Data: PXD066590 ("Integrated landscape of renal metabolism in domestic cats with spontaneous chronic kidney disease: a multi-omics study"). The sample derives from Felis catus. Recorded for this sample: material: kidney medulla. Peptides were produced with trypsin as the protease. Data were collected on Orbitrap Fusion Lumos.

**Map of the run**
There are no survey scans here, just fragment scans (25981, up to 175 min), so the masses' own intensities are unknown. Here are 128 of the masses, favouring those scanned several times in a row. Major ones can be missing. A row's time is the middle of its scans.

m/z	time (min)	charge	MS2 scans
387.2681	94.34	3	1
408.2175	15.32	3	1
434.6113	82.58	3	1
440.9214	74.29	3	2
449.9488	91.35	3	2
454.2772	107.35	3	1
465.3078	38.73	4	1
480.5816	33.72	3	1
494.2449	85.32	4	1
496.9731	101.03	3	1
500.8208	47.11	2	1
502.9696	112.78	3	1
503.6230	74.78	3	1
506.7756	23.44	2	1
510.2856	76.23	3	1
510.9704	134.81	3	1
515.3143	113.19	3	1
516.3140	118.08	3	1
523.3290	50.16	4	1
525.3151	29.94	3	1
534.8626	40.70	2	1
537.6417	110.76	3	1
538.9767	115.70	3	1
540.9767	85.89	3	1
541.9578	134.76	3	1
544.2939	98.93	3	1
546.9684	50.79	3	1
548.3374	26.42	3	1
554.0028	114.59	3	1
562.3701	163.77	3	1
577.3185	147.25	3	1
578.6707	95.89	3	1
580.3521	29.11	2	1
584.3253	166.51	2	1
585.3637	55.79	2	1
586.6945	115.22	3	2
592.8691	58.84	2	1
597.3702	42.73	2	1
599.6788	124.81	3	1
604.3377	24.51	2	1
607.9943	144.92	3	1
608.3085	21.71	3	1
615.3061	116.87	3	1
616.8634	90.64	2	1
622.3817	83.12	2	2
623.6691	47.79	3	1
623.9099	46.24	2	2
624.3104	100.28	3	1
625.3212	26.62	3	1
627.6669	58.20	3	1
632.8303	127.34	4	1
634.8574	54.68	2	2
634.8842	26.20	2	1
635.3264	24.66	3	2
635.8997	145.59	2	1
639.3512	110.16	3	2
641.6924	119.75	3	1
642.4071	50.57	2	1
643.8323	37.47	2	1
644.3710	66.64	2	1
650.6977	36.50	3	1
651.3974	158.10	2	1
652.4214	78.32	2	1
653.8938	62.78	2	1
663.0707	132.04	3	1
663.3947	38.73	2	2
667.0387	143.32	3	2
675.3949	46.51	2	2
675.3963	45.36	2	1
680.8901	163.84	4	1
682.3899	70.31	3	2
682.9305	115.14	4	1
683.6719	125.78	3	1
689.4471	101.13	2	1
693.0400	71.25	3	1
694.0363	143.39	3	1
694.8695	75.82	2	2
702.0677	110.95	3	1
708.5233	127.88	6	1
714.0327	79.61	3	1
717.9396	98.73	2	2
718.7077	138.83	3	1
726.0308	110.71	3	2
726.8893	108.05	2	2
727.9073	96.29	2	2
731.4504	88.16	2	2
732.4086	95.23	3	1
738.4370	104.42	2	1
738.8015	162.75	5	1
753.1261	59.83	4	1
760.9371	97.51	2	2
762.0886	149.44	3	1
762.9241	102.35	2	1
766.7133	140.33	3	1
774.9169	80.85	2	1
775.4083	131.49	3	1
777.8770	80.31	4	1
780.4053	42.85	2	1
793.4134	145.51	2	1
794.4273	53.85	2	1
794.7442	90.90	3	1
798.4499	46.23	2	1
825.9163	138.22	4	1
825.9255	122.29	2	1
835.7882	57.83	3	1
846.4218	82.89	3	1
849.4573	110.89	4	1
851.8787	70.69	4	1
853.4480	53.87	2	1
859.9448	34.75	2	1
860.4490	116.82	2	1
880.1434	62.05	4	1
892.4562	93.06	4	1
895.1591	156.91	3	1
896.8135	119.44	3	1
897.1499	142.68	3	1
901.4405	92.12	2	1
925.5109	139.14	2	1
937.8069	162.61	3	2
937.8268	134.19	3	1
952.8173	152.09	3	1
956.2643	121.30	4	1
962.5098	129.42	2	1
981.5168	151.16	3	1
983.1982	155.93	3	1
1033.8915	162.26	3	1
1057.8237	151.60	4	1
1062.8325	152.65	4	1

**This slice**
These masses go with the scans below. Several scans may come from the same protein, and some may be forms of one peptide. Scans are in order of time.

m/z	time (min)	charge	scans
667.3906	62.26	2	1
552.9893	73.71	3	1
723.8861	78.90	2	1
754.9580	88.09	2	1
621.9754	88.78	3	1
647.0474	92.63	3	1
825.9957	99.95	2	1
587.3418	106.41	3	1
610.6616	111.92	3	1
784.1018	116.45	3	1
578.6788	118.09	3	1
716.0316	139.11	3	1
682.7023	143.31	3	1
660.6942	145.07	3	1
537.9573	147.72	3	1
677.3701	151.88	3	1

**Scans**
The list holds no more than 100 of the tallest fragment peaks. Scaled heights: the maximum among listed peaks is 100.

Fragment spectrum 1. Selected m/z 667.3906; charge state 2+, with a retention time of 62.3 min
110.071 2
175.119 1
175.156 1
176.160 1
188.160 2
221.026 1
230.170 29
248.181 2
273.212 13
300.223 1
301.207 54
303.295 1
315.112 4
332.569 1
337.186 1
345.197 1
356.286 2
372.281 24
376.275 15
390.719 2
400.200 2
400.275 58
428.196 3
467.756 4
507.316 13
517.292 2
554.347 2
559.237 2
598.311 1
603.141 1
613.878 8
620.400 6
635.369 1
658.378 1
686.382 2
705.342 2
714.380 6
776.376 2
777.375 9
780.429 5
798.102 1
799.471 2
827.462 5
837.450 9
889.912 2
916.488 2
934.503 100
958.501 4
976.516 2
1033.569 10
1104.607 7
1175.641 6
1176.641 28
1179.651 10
Hits:
* [TMT6plex]-AVPGC[Carbamidomethyl]LMK[TMT6plex], 0.99
Protein: Long-chain-fatty-acid--CoA ligase ACSBG1 (ACSBG1, A0ABI7Z3X1)
Fragment annotation: 230.170 [cleaved tag]; 273.212 [a1]; 301.207 [b1]; 315.112 [PGC[Carbamidomethyl] internal]; 372.281 [a2]; 376.275 [y1]; 390.719 [y4^2+]; 400.275 [b2]; 428.196 [PGC[Carbamidomethyl]L internal]; 467.756 [y6^2+]; 507.316 [y2]; 517.292 [y7^2+]; 554.347 [b4]; 559.237 [PGC[Carbamidomethyl]LM internal]; 620.400 [y3]; 658.378 [parent-H2O^2+]; 686.382 [a5]; 714.380 [b5]; 780.429 [y4]; 799.471 [a6]; 827.462 [b6]; 837.450 [y5]; 934.503 [y6]; 958.501 [b7]; 1033.569 [y7]

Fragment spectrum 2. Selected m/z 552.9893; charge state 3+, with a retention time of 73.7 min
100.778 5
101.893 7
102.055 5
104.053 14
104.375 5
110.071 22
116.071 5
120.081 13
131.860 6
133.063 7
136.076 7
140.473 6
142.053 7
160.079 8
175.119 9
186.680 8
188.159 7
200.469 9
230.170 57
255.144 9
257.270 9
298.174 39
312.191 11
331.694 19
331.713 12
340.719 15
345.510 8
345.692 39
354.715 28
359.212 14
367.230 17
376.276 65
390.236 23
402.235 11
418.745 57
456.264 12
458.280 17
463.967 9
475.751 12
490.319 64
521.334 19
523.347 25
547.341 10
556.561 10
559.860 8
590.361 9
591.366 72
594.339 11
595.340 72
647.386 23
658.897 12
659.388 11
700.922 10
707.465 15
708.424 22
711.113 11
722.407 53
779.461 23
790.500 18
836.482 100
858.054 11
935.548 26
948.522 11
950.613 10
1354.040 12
Hits:
* [TMT6plex]-EPPHLM[Oxidation]AIFK[TMT6plex], 0.99
Protein: Villin-1 (VIL1, A0ABI7YPH3)
Fragment annotation: 102.055 [Imm-E]; 104.053 [Imm-M]; 110.071 [Imm-H]; 120.081 [Imm-F]; 230.170 [cleaved tag]; 345.692 [b4^2+]; 359.212 [b1]; 376.276 [y1]; 402.235 [b5^2+]; 456.264 [b2]; 475.751 [b6^2+]; 523.347 [y2]; 707.465 [y4]; 790.500 [y5-CH4SO]

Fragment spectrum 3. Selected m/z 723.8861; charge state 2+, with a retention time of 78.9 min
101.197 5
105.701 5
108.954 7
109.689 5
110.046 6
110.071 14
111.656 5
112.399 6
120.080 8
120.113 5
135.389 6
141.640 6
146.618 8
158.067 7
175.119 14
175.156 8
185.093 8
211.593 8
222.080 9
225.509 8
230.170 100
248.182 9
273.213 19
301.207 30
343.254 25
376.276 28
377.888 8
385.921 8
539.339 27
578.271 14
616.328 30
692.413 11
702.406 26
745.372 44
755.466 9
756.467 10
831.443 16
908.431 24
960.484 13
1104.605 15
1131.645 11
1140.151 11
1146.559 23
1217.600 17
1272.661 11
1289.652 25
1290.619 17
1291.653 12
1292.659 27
Hits:
* [TMT6plex]-AWEEYYK[TMT6plex], 0.99
Protein: K Homology domain-containing protein (KHSRP, A0ABI8ASL3)
Fragment annotation: 230.170 [cleaved tag]; 273.213 [a1]; 301.207 [b1]; 376.276 [y1]; 539.339 [y2]; 616.328 [b3]; 702.406 [y3]; 745.372 [b4]; 831.443 [y4]; 908.431 [b5]; 960.484 [y5]; 1146.559 [y6]

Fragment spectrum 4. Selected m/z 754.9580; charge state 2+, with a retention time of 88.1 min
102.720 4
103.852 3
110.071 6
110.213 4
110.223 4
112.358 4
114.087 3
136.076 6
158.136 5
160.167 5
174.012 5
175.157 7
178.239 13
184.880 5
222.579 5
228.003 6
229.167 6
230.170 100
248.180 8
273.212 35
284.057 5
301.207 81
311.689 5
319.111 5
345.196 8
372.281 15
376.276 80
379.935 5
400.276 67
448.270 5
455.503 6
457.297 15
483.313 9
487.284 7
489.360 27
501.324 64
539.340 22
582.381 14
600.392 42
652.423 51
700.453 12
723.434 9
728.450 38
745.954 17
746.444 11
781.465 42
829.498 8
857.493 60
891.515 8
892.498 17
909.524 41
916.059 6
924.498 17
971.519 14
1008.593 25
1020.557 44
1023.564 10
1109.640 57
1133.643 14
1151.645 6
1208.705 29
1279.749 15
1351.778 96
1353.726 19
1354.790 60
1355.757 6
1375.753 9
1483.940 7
Hits:
* [TMT6plex]-AVTVQEYLK[TMT6plex], 0.99
Protein: Villin-1 (VIL1, A0ABI7YPH3)
Fragment annotation: 136.076 [Imm-Y]; 230.170 [cleaved tag]; 273.212 [a1]; 301.207 [b1]; 372.281 [a2]; 376.276 [y1]; 400.276 [b2]; 483.313 [b3-H2O]; 489.360 [y2]; 501.324 [b3]; 582.381 [b4-H2O]; 600.392 [b4]; 652.423 [y3]; 700.453 [a5]; 728.450 [b5]; 745.954 [parent-H2O^2+]; 746.444 [parent-NH3^2+]; 781.465 [y4]; 829.498 [a6]; 857.493 [b6]; 891.515 [y5-H2O]; 892.498 [y5-NH3]; 909.524 [y5]; 1008.593 [y6]; 1020.557 [b7]; 1109.640 [y7]; 1133.643 [b8]; 1208.705 [y8]

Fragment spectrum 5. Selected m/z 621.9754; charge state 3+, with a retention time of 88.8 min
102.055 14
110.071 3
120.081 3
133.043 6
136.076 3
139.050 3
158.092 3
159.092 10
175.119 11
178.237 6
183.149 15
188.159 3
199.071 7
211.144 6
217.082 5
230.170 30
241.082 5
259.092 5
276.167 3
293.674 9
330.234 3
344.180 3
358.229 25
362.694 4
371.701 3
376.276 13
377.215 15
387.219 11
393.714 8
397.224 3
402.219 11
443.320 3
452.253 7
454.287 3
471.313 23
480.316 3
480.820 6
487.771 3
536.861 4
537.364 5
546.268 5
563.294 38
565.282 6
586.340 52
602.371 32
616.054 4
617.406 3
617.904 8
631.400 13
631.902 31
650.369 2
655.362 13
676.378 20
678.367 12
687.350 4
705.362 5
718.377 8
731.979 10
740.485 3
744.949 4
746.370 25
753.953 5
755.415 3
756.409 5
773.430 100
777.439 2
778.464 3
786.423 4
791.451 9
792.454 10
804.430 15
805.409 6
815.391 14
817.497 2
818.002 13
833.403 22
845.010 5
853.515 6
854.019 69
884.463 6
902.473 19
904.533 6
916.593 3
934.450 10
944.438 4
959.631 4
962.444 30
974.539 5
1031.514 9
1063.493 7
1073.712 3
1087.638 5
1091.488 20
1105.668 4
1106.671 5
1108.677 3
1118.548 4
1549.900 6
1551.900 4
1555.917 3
Hits:
* [TMT6plex]-QLDC[Carbamidomethyl]SEEPLWTTR, 0.99
Protein: Long-chain-fatty-acid--CoA ligase ACSBG1 (ACSBG1, A0ABI7Z3X1)
Fragment annotation: 102.055 [Imm-E]; 133.043 [Imm-C(cam)]; 158.092 [y1-NH3]; 159.092 [Imm-W]; 175.119 [y1]; 183.149 [PL-CO internal]; 199.071 [SE-H2O internal]; 211.144 [PL internal]; 217.082 [SE internal]; 230.170 [cleaved tag]; 241.082 [EE-H2O internal]; 259.092 [EE internal]; 276.167 [y2]; 330.234 [a1]; 358.229 [b1]; 377.215 [y3]; 387.219 [y6^2+]; 397.224 [PLW internal]; 443.320 [a2]; 454.287 [b2-NH3]; 471.313 [b2]; 546.268 [y4-NH3]; 563.294 [y4]; 586.340 [b3]; 676.378 [y5]; 718.377 [a4]; 746.370 [b4]; 755.415 [y6-H2O]; 756.409 [y6-NH3]; 773.430 [y6]; 805.409 [a5]; 815.391 [b5-H2O]; 833.403 [b5]; 884.463 [y7-H2O]; 902.473 [y7]; 934.450 [a6]; 944.438 [b6-H2O]; 962.444 [b6]; 1031.514 [y8]; 1063.493 [a7]; 1091.488 [b7]; 1118.548 [y9]

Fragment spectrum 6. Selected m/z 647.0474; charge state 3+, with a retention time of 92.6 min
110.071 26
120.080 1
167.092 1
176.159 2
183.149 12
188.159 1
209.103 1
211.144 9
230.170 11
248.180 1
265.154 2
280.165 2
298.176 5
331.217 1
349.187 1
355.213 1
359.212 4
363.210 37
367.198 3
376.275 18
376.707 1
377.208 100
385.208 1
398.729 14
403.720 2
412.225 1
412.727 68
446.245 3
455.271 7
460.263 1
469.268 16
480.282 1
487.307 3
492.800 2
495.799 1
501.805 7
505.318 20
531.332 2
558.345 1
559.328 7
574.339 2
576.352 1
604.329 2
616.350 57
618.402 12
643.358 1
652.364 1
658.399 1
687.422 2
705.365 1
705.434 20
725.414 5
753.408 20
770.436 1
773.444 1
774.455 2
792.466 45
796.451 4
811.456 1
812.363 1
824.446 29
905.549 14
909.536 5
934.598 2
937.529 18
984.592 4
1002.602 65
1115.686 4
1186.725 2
Hits:
* [TMT6plex]-ESLGHALPLSSLEK[TMT6plex], 0.99
Protein: Long-chain-fatty-acid--CoA ligase ACSBG1 (ACSBG1, A0ABI7Z3X1)
Fragment annotation: 110.071 [Imm-H]; 183.149 [LP-CO internal]; 209.103 [HA internal]; 211.144 [LP internal]; 230.170 [cleaved tag]; 280.165 [PLS-H2O internal]; 298.176 [PLS internal]; 331.217 [a1]; 359.212 [b1]; 376.275 [y1]; 377.208 [b5^2+]; 385.208 [PLSS internal]; 403.720 [b6-H2O^2+]; 412.727 [b6^2+]; 446.245 [b2]; 460.263 [b7-H2O^2+]; 469.268 [b7^2+]; 487.307 [y2-H2O]; 492.800 [y7-H2O^2+]; 501.805 [y7^2+]; 505.318 [y2]; 531.332 [a3]; 558.345 [y8^2+]; 559.328 [b3]; 574.339 [b9^2+]; 616.350 [b4]; 618.402 [y3]; 652.364 [b11-H2O^2+]; 687.422 [y4-H2O]; 705.434 [y4]; 725.414 [a5]; 753.408 [b5]; 774.455 [y5-H2O]; 792.466 [y5]; 796.451 [a6]; 824.446 [b6]; 905.549 [y6]; 909.536 [a7]; 937.529 [b7]; 984.592 [y7-H2O]; 1002.602 [y7]; 1115.686 [y8]; 1186.725 [y9]

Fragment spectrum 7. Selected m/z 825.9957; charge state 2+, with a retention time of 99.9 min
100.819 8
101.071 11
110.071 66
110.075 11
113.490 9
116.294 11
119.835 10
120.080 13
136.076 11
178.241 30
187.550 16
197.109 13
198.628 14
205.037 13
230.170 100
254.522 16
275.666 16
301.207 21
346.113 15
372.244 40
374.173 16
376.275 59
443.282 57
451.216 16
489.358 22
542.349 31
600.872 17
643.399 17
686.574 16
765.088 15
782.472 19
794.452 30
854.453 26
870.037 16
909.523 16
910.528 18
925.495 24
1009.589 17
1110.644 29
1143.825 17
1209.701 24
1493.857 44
Relative to scan 4, this peptide measures about 142.08 Da heavier. Shared peaks include scan 4's b1, y1, y2 and y5. Shifted by that mass: that scan's b2 to 542.349 (b4 here), b3 to 643.399 (b5 here).
Hits:
* [TMT6plex]-AAAVTVQEYLK[TMT6plex], 0.99
Protein: Villin-1 (VIL1, A0ABI7YPH3)
Fragment annotation: 101.071 [Imm-Q]; 136.076 [Imm-Y]; 230.170 [cleaved tag]; 301.207 [b1]; 372.244 [b2]; 376.275 [y1]; 443.282 [b3]; 489.358 [y2]; 542.349 [b4]; 643.399 [b5]; 909.523 [y5]; 910.528 [y5 iso1]

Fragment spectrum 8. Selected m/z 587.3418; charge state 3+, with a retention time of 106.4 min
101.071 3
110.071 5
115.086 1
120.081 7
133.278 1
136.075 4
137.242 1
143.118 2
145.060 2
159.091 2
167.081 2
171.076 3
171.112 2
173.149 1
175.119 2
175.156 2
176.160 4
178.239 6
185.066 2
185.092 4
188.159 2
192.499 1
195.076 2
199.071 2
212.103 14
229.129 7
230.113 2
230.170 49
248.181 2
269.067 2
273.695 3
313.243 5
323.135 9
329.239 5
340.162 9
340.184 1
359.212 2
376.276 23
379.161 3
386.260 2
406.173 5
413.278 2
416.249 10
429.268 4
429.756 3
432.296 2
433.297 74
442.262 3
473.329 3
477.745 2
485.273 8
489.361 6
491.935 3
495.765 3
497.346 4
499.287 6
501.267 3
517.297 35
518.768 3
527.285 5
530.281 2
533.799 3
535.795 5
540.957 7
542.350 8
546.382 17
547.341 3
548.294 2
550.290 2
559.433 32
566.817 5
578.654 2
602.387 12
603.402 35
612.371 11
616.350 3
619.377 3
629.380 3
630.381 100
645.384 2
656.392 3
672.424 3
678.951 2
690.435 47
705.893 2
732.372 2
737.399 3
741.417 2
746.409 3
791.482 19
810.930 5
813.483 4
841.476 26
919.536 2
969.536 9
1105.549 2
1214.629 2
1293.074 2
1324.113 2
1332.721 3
Hits:
* [TMT6plex]-WTLPNQTSGLGK[TMT6plex], 0.99
Protein: Villin-1 (VIL1, A0ABI7YPH3)
Fragment annotation: 101.071 [Imm-Q]; 143.118 [GL-CO internal]; 145.060 [SG internal]; 159.091 [Imm-W]; 171.112 [GL internal]; 212.103 [PN internal]; 230.113 [QT internal]; 230.170 [cleaved tag]; 273.695 [y3^2+]; 340.162 [PNQ internal]; 376.276 [y1]; 416.249 [b1]; 433.297 [y2]; 499.287 [b2-H2O]; 517.297 [b2]; 546.382 [y3]; 602.387 [a3]; 603.402 [y4]; 612.371 [b3-H2O]; 630.381 [b3]; 672.424 [y5-H2O]; 690.435 [y5]; 791.482 [y6]; 813.483 [a5]; 841.476 [b5]; 919.536 [y7]; 969.536 [b6]; 1214.629 [b9]

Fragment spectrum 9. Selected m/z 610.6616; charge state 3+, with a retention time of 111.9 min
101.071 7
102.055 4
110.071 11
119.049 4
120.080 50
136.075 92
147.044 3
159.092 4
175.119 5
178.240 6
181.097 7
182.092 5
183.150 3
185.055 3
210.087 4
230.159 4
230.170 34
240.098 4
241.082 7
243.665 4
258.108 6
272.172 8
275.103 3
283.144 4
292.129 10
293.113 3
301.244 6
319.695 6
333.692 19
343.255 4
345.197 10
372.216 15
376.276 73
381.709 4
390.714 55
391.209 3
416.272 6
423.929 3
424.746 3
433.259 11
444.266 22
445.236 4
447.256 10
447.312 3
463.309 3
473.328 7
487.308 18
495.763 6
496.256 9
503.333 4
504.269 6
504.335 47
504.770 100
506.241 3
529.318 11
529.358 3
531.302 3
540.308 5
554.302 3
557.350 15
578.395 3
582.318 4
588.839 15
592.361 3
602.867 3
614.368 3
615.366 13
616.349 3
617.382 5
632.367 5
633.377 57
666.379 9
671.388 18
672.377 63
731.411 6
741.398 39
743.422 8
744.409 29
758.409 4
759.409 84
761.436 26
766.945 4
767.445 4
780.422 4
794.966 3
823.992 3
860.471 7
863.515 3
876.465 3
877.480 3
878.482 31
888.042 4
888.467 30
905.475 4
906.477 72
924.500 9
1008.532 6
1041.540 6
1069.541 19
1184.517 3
Hits:
* [TMT6plex]-DVIDSFYQEQK[TMT6plex], 0.99
Protein: Long-chain-fatty-acid--CoA ligase ACSBG1 (ACSBG1, A0ABI7Z3X1)
Fragment annotation: 101.071 [Imm-Q]; 102.055 [Imm-E]; 120.080 [Imm-F]; 136.075 [Imm-Y]; 230.170 [cleaved tag]; 240.098 [QE-H2O internal]; 258.108 [QE internal]; 292.129 [YQ internal]; 345.197 [b1]; 372.216 [y4-H2O^2+]; 376.276 [y1]; 416.272 [a2]; 444.266 [b2]; 487.308 [y2-NH3]; 504.335 [y2]; 529.358 [a3]; 557.350 [b3]; 615.366 [y3-H2O]; 616.349 [y3-NH3]; 633.377 [y3]; 672.377 [b4]; 731.411 [a5]; 741.398 [b5-H2O]; 743.422 [y4-H2O]; 744.409 [y4-NH3]; 759.409 [b5]; 761.436 [y4]; 878.482 [a6]; 888.467 [b6-H2O]; 906.477 [b6]; 924.500 [y5]; 1041.540 [a7]; 1069.541 [b7]

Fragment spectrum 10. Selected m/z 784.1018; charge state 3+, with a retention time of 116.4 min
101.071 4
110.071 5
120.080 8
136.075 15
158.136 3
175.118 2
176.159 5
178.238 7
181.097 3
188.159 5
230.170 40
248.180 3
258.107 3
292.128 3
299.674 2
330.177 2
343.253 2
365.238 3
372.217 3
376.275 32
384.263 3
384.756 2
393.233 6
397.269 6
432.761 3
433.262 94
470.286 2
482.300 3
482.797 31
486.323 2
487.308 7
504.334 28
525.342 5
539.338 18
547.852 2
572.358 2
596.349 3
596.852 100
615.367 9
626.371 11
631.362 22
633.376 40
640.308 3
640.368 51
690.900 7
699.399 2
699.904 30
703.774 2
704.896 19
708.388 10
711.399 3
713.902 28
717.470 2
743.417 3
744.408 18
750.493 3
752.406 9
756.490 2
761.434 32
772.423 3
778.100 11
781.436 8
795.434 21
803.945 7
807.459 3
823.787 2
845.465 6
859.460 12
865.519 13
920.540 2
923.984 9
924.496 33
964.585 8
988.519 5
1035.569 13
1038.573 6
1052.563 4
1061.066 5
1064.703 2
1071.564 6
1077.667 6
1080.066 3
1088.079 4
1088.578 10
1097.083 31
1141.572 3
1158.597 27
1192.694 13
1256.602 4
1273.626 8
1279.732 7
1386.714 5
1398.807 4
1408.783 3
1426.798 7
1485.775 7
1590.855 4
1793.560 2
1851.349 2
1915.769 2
Compared with scan 9, the neutral mass is about 520.32 Da heavier. Shared peaks include that scan's y1, y2, y3, y4 and y5. Shifted by that mass: scan 9's b1 to 865.519 (b3 here), b2 to 964.585 (b4 here), b3 to 1077.667 (b5 here), b4 to 1192.694 (b6 here), b5 to 1279.732 (b7 here).
Hits:
* [TMT6plex]-YK[TMT6plex]DVIDSFYQEQK[TMT6plex], 0.99
Protein: Long-chain-fatty-acid--CoA ligase ACSBG1 (ACSBG1, A0ABI7Z3X1)
Fragment annotation: 101.071 [Imm-Q]; 120.080 [Imm-F]; 136.075 [Imm-Y]; 230.170 [cleaved tag]; 258.107 [QE internal]; 292.128 [YQ internal]; 365.238 [a1]; 372.217 [y4-H2O^2+]; 376.275 [y1]; 393.233 [b1]; 433.262 [b3^2+]; 482.797 [b4^2+]; 486.323 [y2-H2O]; 487.308 [y2-NH3]; 504.334 [y2]; 539.338 [b5^2+]; 572.358 [K[TMT6plex]DV internal]; 596.852 [b6^2+]; 615.367 [y3-H2O]; 631.362 [b7-H2O^2+]; 633.376 [y3]; 640.368 [b7^2+]; 704.896 [b8-H2O^2+]; 713.902 [b8^2+]; 743.417 [y4-H2O]; 744.408 [y4-NH3]; 750.493 [b2]; 761.434 [y4]; 778.100 [parent-H2O^3+]; 795.434 [b9^2+]; 859.460 [b10^2+]; 865.519 [b3]; 923.984 [b11^2+]; 924.496 [y5]; 964.585 [b4]; 1071.564 [y6]; 1077.667 [b5]; 1141.572 [y7-NH3]; 1158.597 [y7]; 1192.694 [b6]; 1256.602 [y8-NH3]; 1273.626 [y8]; 1279.732 [b7]; 1386.714 [y9]; 1398.807 [a8]; 1408.783 [b8-H2O]; 1426.798 [b8]; 1485.775 [y10]

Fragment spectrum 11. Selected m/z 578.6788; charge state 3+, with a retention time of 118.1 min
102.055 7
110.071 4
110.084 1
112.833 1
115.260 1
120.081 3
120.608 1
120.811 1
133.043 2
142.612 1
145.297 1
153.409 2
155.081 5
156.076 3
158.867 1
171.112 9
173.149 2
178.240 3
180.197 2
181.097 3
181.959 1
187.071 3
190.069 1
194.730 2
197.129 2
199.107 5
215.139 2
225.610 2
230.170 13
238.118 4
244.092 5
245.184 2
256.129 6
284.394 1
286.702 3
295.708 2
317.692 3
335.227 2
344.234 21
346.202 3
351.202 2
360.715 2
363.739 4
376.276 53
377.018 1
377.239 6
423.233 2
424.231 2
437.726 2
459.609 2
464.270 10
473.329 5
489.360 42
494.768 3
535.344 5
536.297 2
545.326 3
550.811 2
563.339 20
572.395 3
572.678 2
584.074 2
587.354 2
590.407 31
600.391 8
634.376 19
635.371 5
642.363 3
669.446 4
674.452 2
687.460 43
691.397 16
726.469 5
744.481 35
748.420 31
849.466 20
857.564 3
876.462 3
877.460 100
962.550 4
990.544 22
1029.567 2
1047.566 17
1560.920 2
Hits:
* [TMT6plex]-FSVAGGELGPTLK[TMT6plex], 0.99
Protein: Long-chain-fatty-acid--CoA ligase ACSBG1 (ACSBG1, A0ABI7Z3X1)
Fragment annotation: 102.055 [Imm-E]; 120.081 [Imm-F]; 155.081 [GP internal]; 171.112 [VA internal]; 181.097 [PT-H2O internal]; 187.071 [GE internal]; 197.129 [TL-H2O internal]; 199.107 [PT internal]; 215.139 [TL internal]; 230.170 [cleaved tag]; 238.118 [GPT-H2O internal]; 244.092 [GGE internal]; 245.184 [y2^2+]; 256.129 [GPT internal]; 286.702 [y3-H2O^2+]; 295.708 [y3^2+]; 335.227 [y4-H2O^2+]; 344.234 [y4^2+]; 363.739 [y5-H2O^2+]; 376.276 [y1]; 377.239 [b1]; 464.270 [b2]; 489.360 [y2]; 535.344 [a3]; 545.326 [b3-H2O]; 563.339 [b3]; 572.395 [y3-H2O]; 572.678 [parent-H2O^3+]; 590.407 [y3]; 634.376 [b4]; 669.446 [y4-H2O]; 687.460 [y4]; 691.397 [b5]; 726.469 [y5-H2O]; 744.481 [y5]; 748.420 [b6]; 849.466 [a7]; 857.564 [y6]; 877.460 [b7]; 962.550 [a8]; 990.544 [b8]; 1047.566 [b9]

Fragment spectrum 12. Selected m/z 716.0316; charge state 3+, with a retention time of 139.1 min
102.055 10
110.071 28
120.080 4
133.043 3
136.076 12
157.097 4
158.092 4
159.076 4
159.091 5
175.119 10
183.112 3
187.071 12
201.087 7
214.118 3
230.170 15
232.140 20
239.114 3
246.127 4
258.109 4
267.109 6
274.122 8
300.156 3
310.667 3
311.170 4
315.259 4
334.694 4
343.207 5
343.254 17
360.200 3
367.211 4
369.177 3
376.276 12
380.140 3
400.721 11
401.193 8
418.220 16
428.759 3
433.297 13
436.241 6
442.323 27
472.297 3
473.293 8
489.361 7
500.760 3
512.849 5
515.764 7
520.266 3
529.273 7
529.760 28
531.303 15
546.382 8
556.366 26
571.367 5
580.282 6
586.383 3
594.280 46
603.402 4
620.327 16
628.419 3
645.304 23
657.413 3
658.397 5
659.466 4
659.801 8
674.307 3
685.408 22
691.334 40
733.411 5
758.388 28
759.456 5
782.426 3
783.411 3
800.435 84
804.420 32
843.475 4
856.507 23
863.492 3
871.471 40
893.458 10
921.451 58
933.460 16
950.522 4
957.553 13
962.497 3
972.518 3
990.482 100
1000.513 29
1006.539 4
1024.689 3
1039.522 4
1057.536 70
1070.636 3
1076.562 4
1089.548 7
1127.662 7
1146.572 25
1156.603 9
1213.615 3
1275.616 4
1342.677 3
Hits:
* [TMT6plex]-LVNEDAEGVGEIC[Carbamidomethyl]LWGR, 0.99
Protein: Long-chain-fatty-acid--CoA ligase ACSBG1 (ACSBG1, A0ABI7Z3X1)
Fragment annotation: 102.055 [Imm-E]; 133.043 [Imm-C(cam)]; 157.097 [GV internal]; 158.092 [y1-NH3]; 159.076 [DA-CO internal]; 159.091 [Imm-W]; 175.119 [y1]; 187.071 [DA internal]; 201.087 [AE internal]; 214.118 [VN internal]; 230.170 [cleaved tag]; 232.140 [y2]; 246.127 [IC[Carbamidomethyl]-CO internal]; 258.109 [AEG internal]; 274.122 [IC[Carbamidomethyl] internal]; 300.156 [GEI internal]; 315.259 [a1]; 343.254 [b1]; 401.193 [y3-NH3]; 418.220 [y3]; 442.323 [b2]; 531.303 [y4]; 556.366 [b3]; 657.413 [a4]; 674.307 [y5-NH3]; 685.408 [b4]; 691.334 [y5]; 782.426 [b5-H2O]; 783.411 [b5-NH3]; 800.435 [b5]; 804.420 [y6]; 843.475 [a6]; 871.471 [b6]; 933.460 [y7]; 972.518 [a7]; 990.482 [y8]; 1000.513 [b7]; 1039.522 [b8-H2O]; 1057.536 [b8]; 1089.548 [y9]; 1146.572 [y10]; 1156.603 [b9]; 1213.615 [b10]; 1275.616 [y11]; 1342.677 [b11]

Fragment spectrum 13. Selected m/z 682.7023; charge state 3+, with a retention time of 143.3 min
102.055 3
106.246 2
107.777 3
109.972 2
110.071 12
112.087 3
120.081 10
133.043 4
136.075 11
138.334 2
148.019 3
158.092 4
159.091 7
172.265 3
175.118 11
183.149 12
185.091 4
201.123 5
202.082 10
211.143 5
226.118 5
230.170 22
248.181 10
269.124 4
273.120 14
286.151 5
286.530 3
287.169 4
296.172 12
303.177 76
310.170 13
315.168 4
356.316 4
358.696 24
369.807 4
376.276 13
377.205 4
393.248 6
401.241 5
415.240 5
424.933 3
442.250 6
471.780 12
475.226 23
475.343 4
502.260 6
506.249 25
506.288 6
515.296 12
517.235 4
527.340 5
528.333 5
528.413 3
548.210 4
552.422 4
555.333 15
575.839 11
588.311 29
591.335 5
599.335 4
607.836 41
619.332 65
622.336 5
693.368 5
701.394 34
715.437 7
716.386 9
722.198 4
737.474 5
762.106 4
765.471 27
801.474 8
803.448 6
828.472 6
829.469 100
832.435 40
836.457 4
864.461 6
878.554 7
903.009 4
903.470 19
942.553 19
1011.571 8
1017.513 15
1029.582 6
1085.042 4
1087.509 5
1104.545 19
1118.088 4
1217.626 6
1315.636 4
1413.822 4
Hits:
* [TMT6plex]-M[Oxidation]ELPIISNAMLIGDQR, 0.99
Protein: Long-chain-fatty-acid--CoA ligase ACSBG1 (ACSBG1, A0ABI7Z3X1)
Fragment annotation: 102.055 [Imm-E]; 112.087 [Imm-R-NH3]; 158.092 [y1-NH3]; 175.118 [y1]; 183.149 [LP-CO internal]; 201.123 [IS internal]; 202.082 [SN internal]; 211.143 [LP internal]; 230.170 [cleaved tag]; 273.120 [SNA internal]; 286.151 [y2-NH3]; 303.177 [y2]; 315.168 [ISN internal]; 377.205 [b1]; 415.240 [MLIG internal]; 442.250 [b2-CH4SO]; 475.226 [y4]; 506.249 [b2]; 555.333 [b3-CH4SO]; 588.311 [y5]; 591.335 [a3]; 619.332 [b3]; 701.394 [y6]; 716.386 [b4]; 765.471 [b5-CH4SO]; 801.474 [a5]; 829.469 [b5]; 832.435 [y7]; 878.554 [b6-CH4SO]; 903.470 [y8]; 942.553 [b6]; 1011.571 [b7-H2O]; 1017.513 [y9]; 1029.582 [b7]; 1104.545 [y10]; 1217.626 [y11]

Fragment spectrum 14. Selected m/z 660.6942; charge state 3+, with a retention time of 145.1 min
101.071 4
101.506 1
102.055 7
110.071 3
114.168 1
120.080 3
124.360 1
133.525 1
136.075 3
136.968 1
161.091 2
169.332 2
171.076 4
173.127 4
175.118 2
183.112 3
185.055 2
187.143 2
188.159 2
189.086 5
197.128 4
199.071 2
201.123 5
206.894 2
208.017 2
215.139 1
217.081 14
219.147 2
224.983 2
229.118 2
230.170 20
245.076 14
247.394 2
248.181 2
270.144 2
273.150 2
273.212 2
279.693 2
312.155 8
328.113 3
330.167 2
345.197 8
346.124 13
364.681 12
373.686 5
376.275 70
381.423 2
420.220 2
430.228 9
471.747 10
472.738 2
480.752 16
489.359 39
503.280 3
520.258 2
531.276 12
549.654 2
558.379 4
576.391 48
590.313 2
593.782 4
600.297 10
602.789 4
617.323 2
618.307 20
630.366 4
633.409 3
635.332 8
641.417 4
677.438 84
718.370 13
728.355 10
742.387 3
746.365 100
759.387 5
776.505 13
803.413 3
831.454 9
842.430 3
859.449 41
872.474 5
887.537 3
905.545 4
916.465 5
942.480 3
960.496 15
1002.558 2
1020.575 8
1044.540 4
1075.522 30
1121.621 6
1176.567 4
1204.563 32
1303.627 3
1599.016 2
Hits:
* [TMT6plex]-DWSQITDEVTSLK[TMT6plex], 0.99
Protein: Villin-1 (VIL1, A0ABI7YPH3)
Fragment annotation: 101.071 [Imm-Q]; 102.055 [Imm-E]; 161.091 [TS-CO internal]; 171.076 [TS-H2O internal]; 173.127 [VT-CO internal]; 183.112 [VT-H2O internal]; 187.143 [IT-CO internal]; 189.086 [TS internal]; 197.128 [IT-H2O internal]; 199.071 [TD-H2O internal]; 201.123 [VT internal]; 215.139 [IT internal]; 217.081 [TD internal]; 229.118 [EV internal]; 230.170 [cleaved tag]; 245.076 [DE internal]; 279.693 [y3-H2O^2+]; 312.155 [ITD-H2O internal]; 328.113 [TDE-H2O internal]; 330.167 [ITD internal]; 345.197 [b1]; 346.124 [TDE internal]; 376.275 [y1]; 430.228 [SQIT internal]; 489.359 [y2]; 503.280 [a2]; 531.276 [b2]; 558.379 [y3-H2O]; 576.391 [y3]; 590.313 [a3]; 600.297 [b3-H2O]; 618.307 [b3]; 677.438 [y4]; 718.370 [a4]; 728.355 [b4-H2O]; 746.365 [b4]; 776.505 [y5]; 831.454 [a5]; 842.430 [b5-NH3]; 859.449 [b5]; 887.537 [y6-H2O]; 905.545 [y6]; 942.480 [b6-H2O]; 960.496 [b6]; 1002.558 [y7-H2O]; 1020.575 [y7]; 1075.522 [b7]; 1121.621 [y8]; 1176.567 [a8]; 1204.563 [b8]; 1303.627 [b9]

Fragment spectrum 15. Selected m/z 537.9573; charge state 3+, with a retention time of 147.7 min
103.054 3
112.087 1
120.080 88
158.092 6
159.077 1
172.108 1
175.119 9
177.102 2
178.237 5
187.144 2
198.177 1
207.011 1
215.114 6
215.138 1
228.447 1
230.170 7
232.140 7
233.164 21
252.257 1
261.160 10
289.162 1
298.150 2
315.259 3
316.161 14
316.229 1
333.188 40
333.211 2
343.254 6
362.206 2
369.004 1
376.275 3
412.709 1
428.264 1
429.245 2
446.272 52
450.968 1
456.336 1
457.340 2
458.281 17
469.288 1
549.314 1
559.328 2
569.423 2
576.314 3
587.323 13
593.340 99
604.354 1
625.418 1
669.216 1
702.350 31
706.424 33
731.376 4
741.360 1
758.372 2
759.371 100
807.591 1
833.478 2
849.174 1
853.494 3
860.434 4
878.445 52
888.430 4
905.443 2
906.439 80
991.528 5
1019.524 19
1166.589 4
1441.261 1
Hits:
* [TMT6plex]-LDEDGFLFITGR, 0.99
Protein: Long-chain-fatty-acid--CoA ligase ACSBG1 (ACSBG1, A0ABI7Z3X1)
Fragment annotation: 112.087 [Imm-R-NH3]; 120.080 [Imm-F]; 158.092 [y1-NH3]; 159.077 [TG internal]; 175.119 [y1]; 187.144 [IT-CO internal]; 215.114 [y2-NH3]; 215.138 [IT internal]; 230.170 [cleaved tag]; 232.140 [y2]; 233.164 [FL-CO internal]; 261.160 [FL internal]; 315.259 [a1]; 316.161 [y3-NH3]; 333.188 [y3]; 343.254 [b1]; 362.206 [FIT internal]; 428.264 [y4-H2O]; 429.245 [y4-NH3]; 446.272 [y4]; 458.281 [b2]; 559.328 [a3]; 576.314 [y5-NH3]; 587.323 [b3]; 593.340 [y5]; 702.350 [b4]; 706.424 [y6]; 731.376 [a5]; 741.360 [b5-H2O]; 759.371 [b5]; 853.494 [y7]; 878.445 [a6]; 888.430 [b6-H2O]; 906.439 [b6]; 991.528 [a7]; 1019.524 [b7]; 1166.589 [b8]

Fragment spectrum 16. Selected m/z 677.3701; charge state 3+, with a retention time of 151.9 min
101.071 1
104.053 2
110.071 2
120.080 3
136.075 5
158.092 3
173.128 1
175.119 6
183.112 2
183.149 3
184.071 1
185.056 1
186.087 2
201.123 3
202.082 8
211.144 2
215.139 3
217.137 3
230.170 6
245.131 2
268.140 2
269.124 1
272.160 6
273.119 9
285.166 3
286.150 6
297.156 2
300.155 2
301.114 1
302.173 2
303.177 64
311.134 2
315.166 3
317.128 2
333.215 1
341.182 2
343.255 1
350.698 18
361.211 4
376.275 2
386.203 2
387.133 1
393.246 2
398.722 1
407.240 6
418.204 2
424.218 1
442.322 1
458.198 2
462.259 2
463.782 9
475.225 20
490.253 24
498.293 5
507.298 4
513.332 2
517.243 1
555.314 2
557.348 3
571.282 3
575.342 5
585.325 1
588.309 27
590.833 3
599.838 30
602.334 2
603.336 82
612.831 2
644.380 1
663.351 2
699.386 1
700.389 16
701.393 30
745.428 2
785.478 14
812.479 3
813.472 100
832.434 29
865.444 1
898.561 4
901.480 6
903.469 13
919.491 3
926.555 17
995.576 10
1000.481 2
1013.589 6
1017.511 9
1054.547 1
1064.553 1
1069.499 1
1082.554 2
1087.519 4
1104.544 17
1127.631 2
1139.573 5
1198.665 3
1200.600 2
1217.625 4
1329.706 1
Relative to scan 13, this peptide measures about 16.00 Da lighter. Shared peaks include scan 13's y4, y5, y6, y7, y8, y9, y10 and y11. Moved by the same mass: scan 13's b1 to 361.211, b2 to 490.253, b3 to 603.336, b4 to 700.389, b5 to 813.472.
Hits:
* [TMT6plex]-MELPIISNAMLIGDQR, 0.99
Protein: Long-chain-fatty-acid--CoA ligase ACSBG1 (ACSBG1, A0ABI7Z3X1)
Fragment annotation: 101.071 [Imm-Q]; 104.053 [Imm-M]; 158.092 [y1-NH3]; 173.128 [IS-CO internal]; 175.119 [y1]; 183.112 [IS-H2O internal]; 183.149 [LP-CO internal]; 184.071 [SN-H2O internal]; 186.087 [NA internal]; 201.123 [IS internal]; 202.082 [SN internal]; 211.144 [LP internal]; 217.137 [ML-CO internal]; 230.170 [cleaved tag]; 245.131 [ML internal]; 273.119 [SNA internal]; 285.166 [y2-H2O]; 286.150 [y2-NH3]; 297.156 [ISN-H2O internal]; 301.114 [GDQ internal]; 303.177 [y2]; 315.166 [ISN internal]; 317.128 [NAM internal]; 333.215 [a1]; 361.211 [b1]; 386.203 [ISNA internal]; 418.204 [y3]; 458.198 [y4-NH3]; 462.259 [a2]; 475.225 [y4]; 490.253 [b2]; 571.282 [y5-NH3]; 575.342 [a3]; 585.325 [b3-H2O]; 588.309 [y5]; 603.336 [b3]; 700.389 [b4]; 701.393 [y6]; 785.478 [a5]; 813.472 [b5]; 832.434 [y7]; 898.561 [a6]; 903.469 [y8]; 926.555 [b6]; 995.576 [b7-H2O]; 1000.481 [y9-NH3]; 1013.589 [b7]; 1017.511 [y9]; 1087.519 [y10-NH3]; 1104.544 [y10]; 1127.631 [b8]; 1198.665 [b9]; 1200.600 [y11-NH3]; 1217.625 [y11]; 1329.706 [b10]

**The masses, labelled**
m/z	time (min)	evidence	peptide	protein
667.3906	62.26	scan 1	[TMT6plex]-AVPGC[Carbamidomethyl]LMK[TMT6plex]	ACSBG1
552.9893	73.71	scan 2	[TMT6plex]-EPPHLM[Oxidation]AIFK[TMT6plex]	VIL1
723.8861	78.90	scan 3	[TMT6plex]-AWEEYYK[TMT6plex]	KHSRP
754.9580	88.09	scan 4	[TMT6plex]-AVTVQEYLK[TMT6plex]	VIL1
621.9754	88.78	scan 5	[TMT6plex]-QLDC[Carbamidomethyl]SEEPLWTTR	ACSBG1
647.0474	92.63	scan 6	[TMT6plex]-ESLGHALPLSSLEK[TMT6plex]	ACSBG1
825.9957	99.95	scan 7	[TMT6plex]-AAAVTVQEYLK[TMT6plex]	VIL1
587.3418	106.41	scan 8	[TMT6plex]-WTLPNQTSGLGK[TMT6plex]	VIL1
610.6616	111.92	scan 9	[TMT6plex]-DVIDSFYQEQK[TMT6plex]	ACSBG1
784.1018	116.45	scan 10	[TMT6plex]-YK[TMT6plex]DVIDSFYQEQK[TMT6plex]	ACSBG1
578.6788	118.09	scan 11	[TMT6plex]-FSVAGGELGPTLK[TMT6plex]	ACSBG1
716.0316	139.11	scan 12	[TMT6plex]-LVNEDAEGVGEIC[Carbamidomethyl]LWGR	ACSBG1
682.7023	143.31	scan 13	[TMT6plex]-M[Oxidation]ELPIISNAMLIGDQR	ACSBG1
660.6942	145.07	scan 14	[TMT6plex]-DWSQITDEVTSLK[TMT6plex]	VIL1
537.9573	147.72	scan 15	[TMT6plex]-LDEDGFLFITGR	ACSBG1
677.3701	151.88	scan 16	[TMT6plex]-MELPIISNAMLIGDQR	ACSBG1

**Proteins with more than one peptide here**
- Scans 1, 5, 6, 9, 10, 11, 12, 13, 15 and 16: 9 peptides of Long-chain-fatty-acid--CoA ligase ACSBG1 (ACSBG1, A0ABI7Z3X1). These scans cover residues 123-136, 141-153, 567-591, 622-633, 657-672, 757-769 and 779-791 of its 792 residues.
- Scans 2, 4, 7, 8 and 14: 5 peptides of Villin-1 (VIL1, A0ABI7YPH3). These scans cover residues 349-360, 484-493, 673-683 and 737-749 of its 827 residues.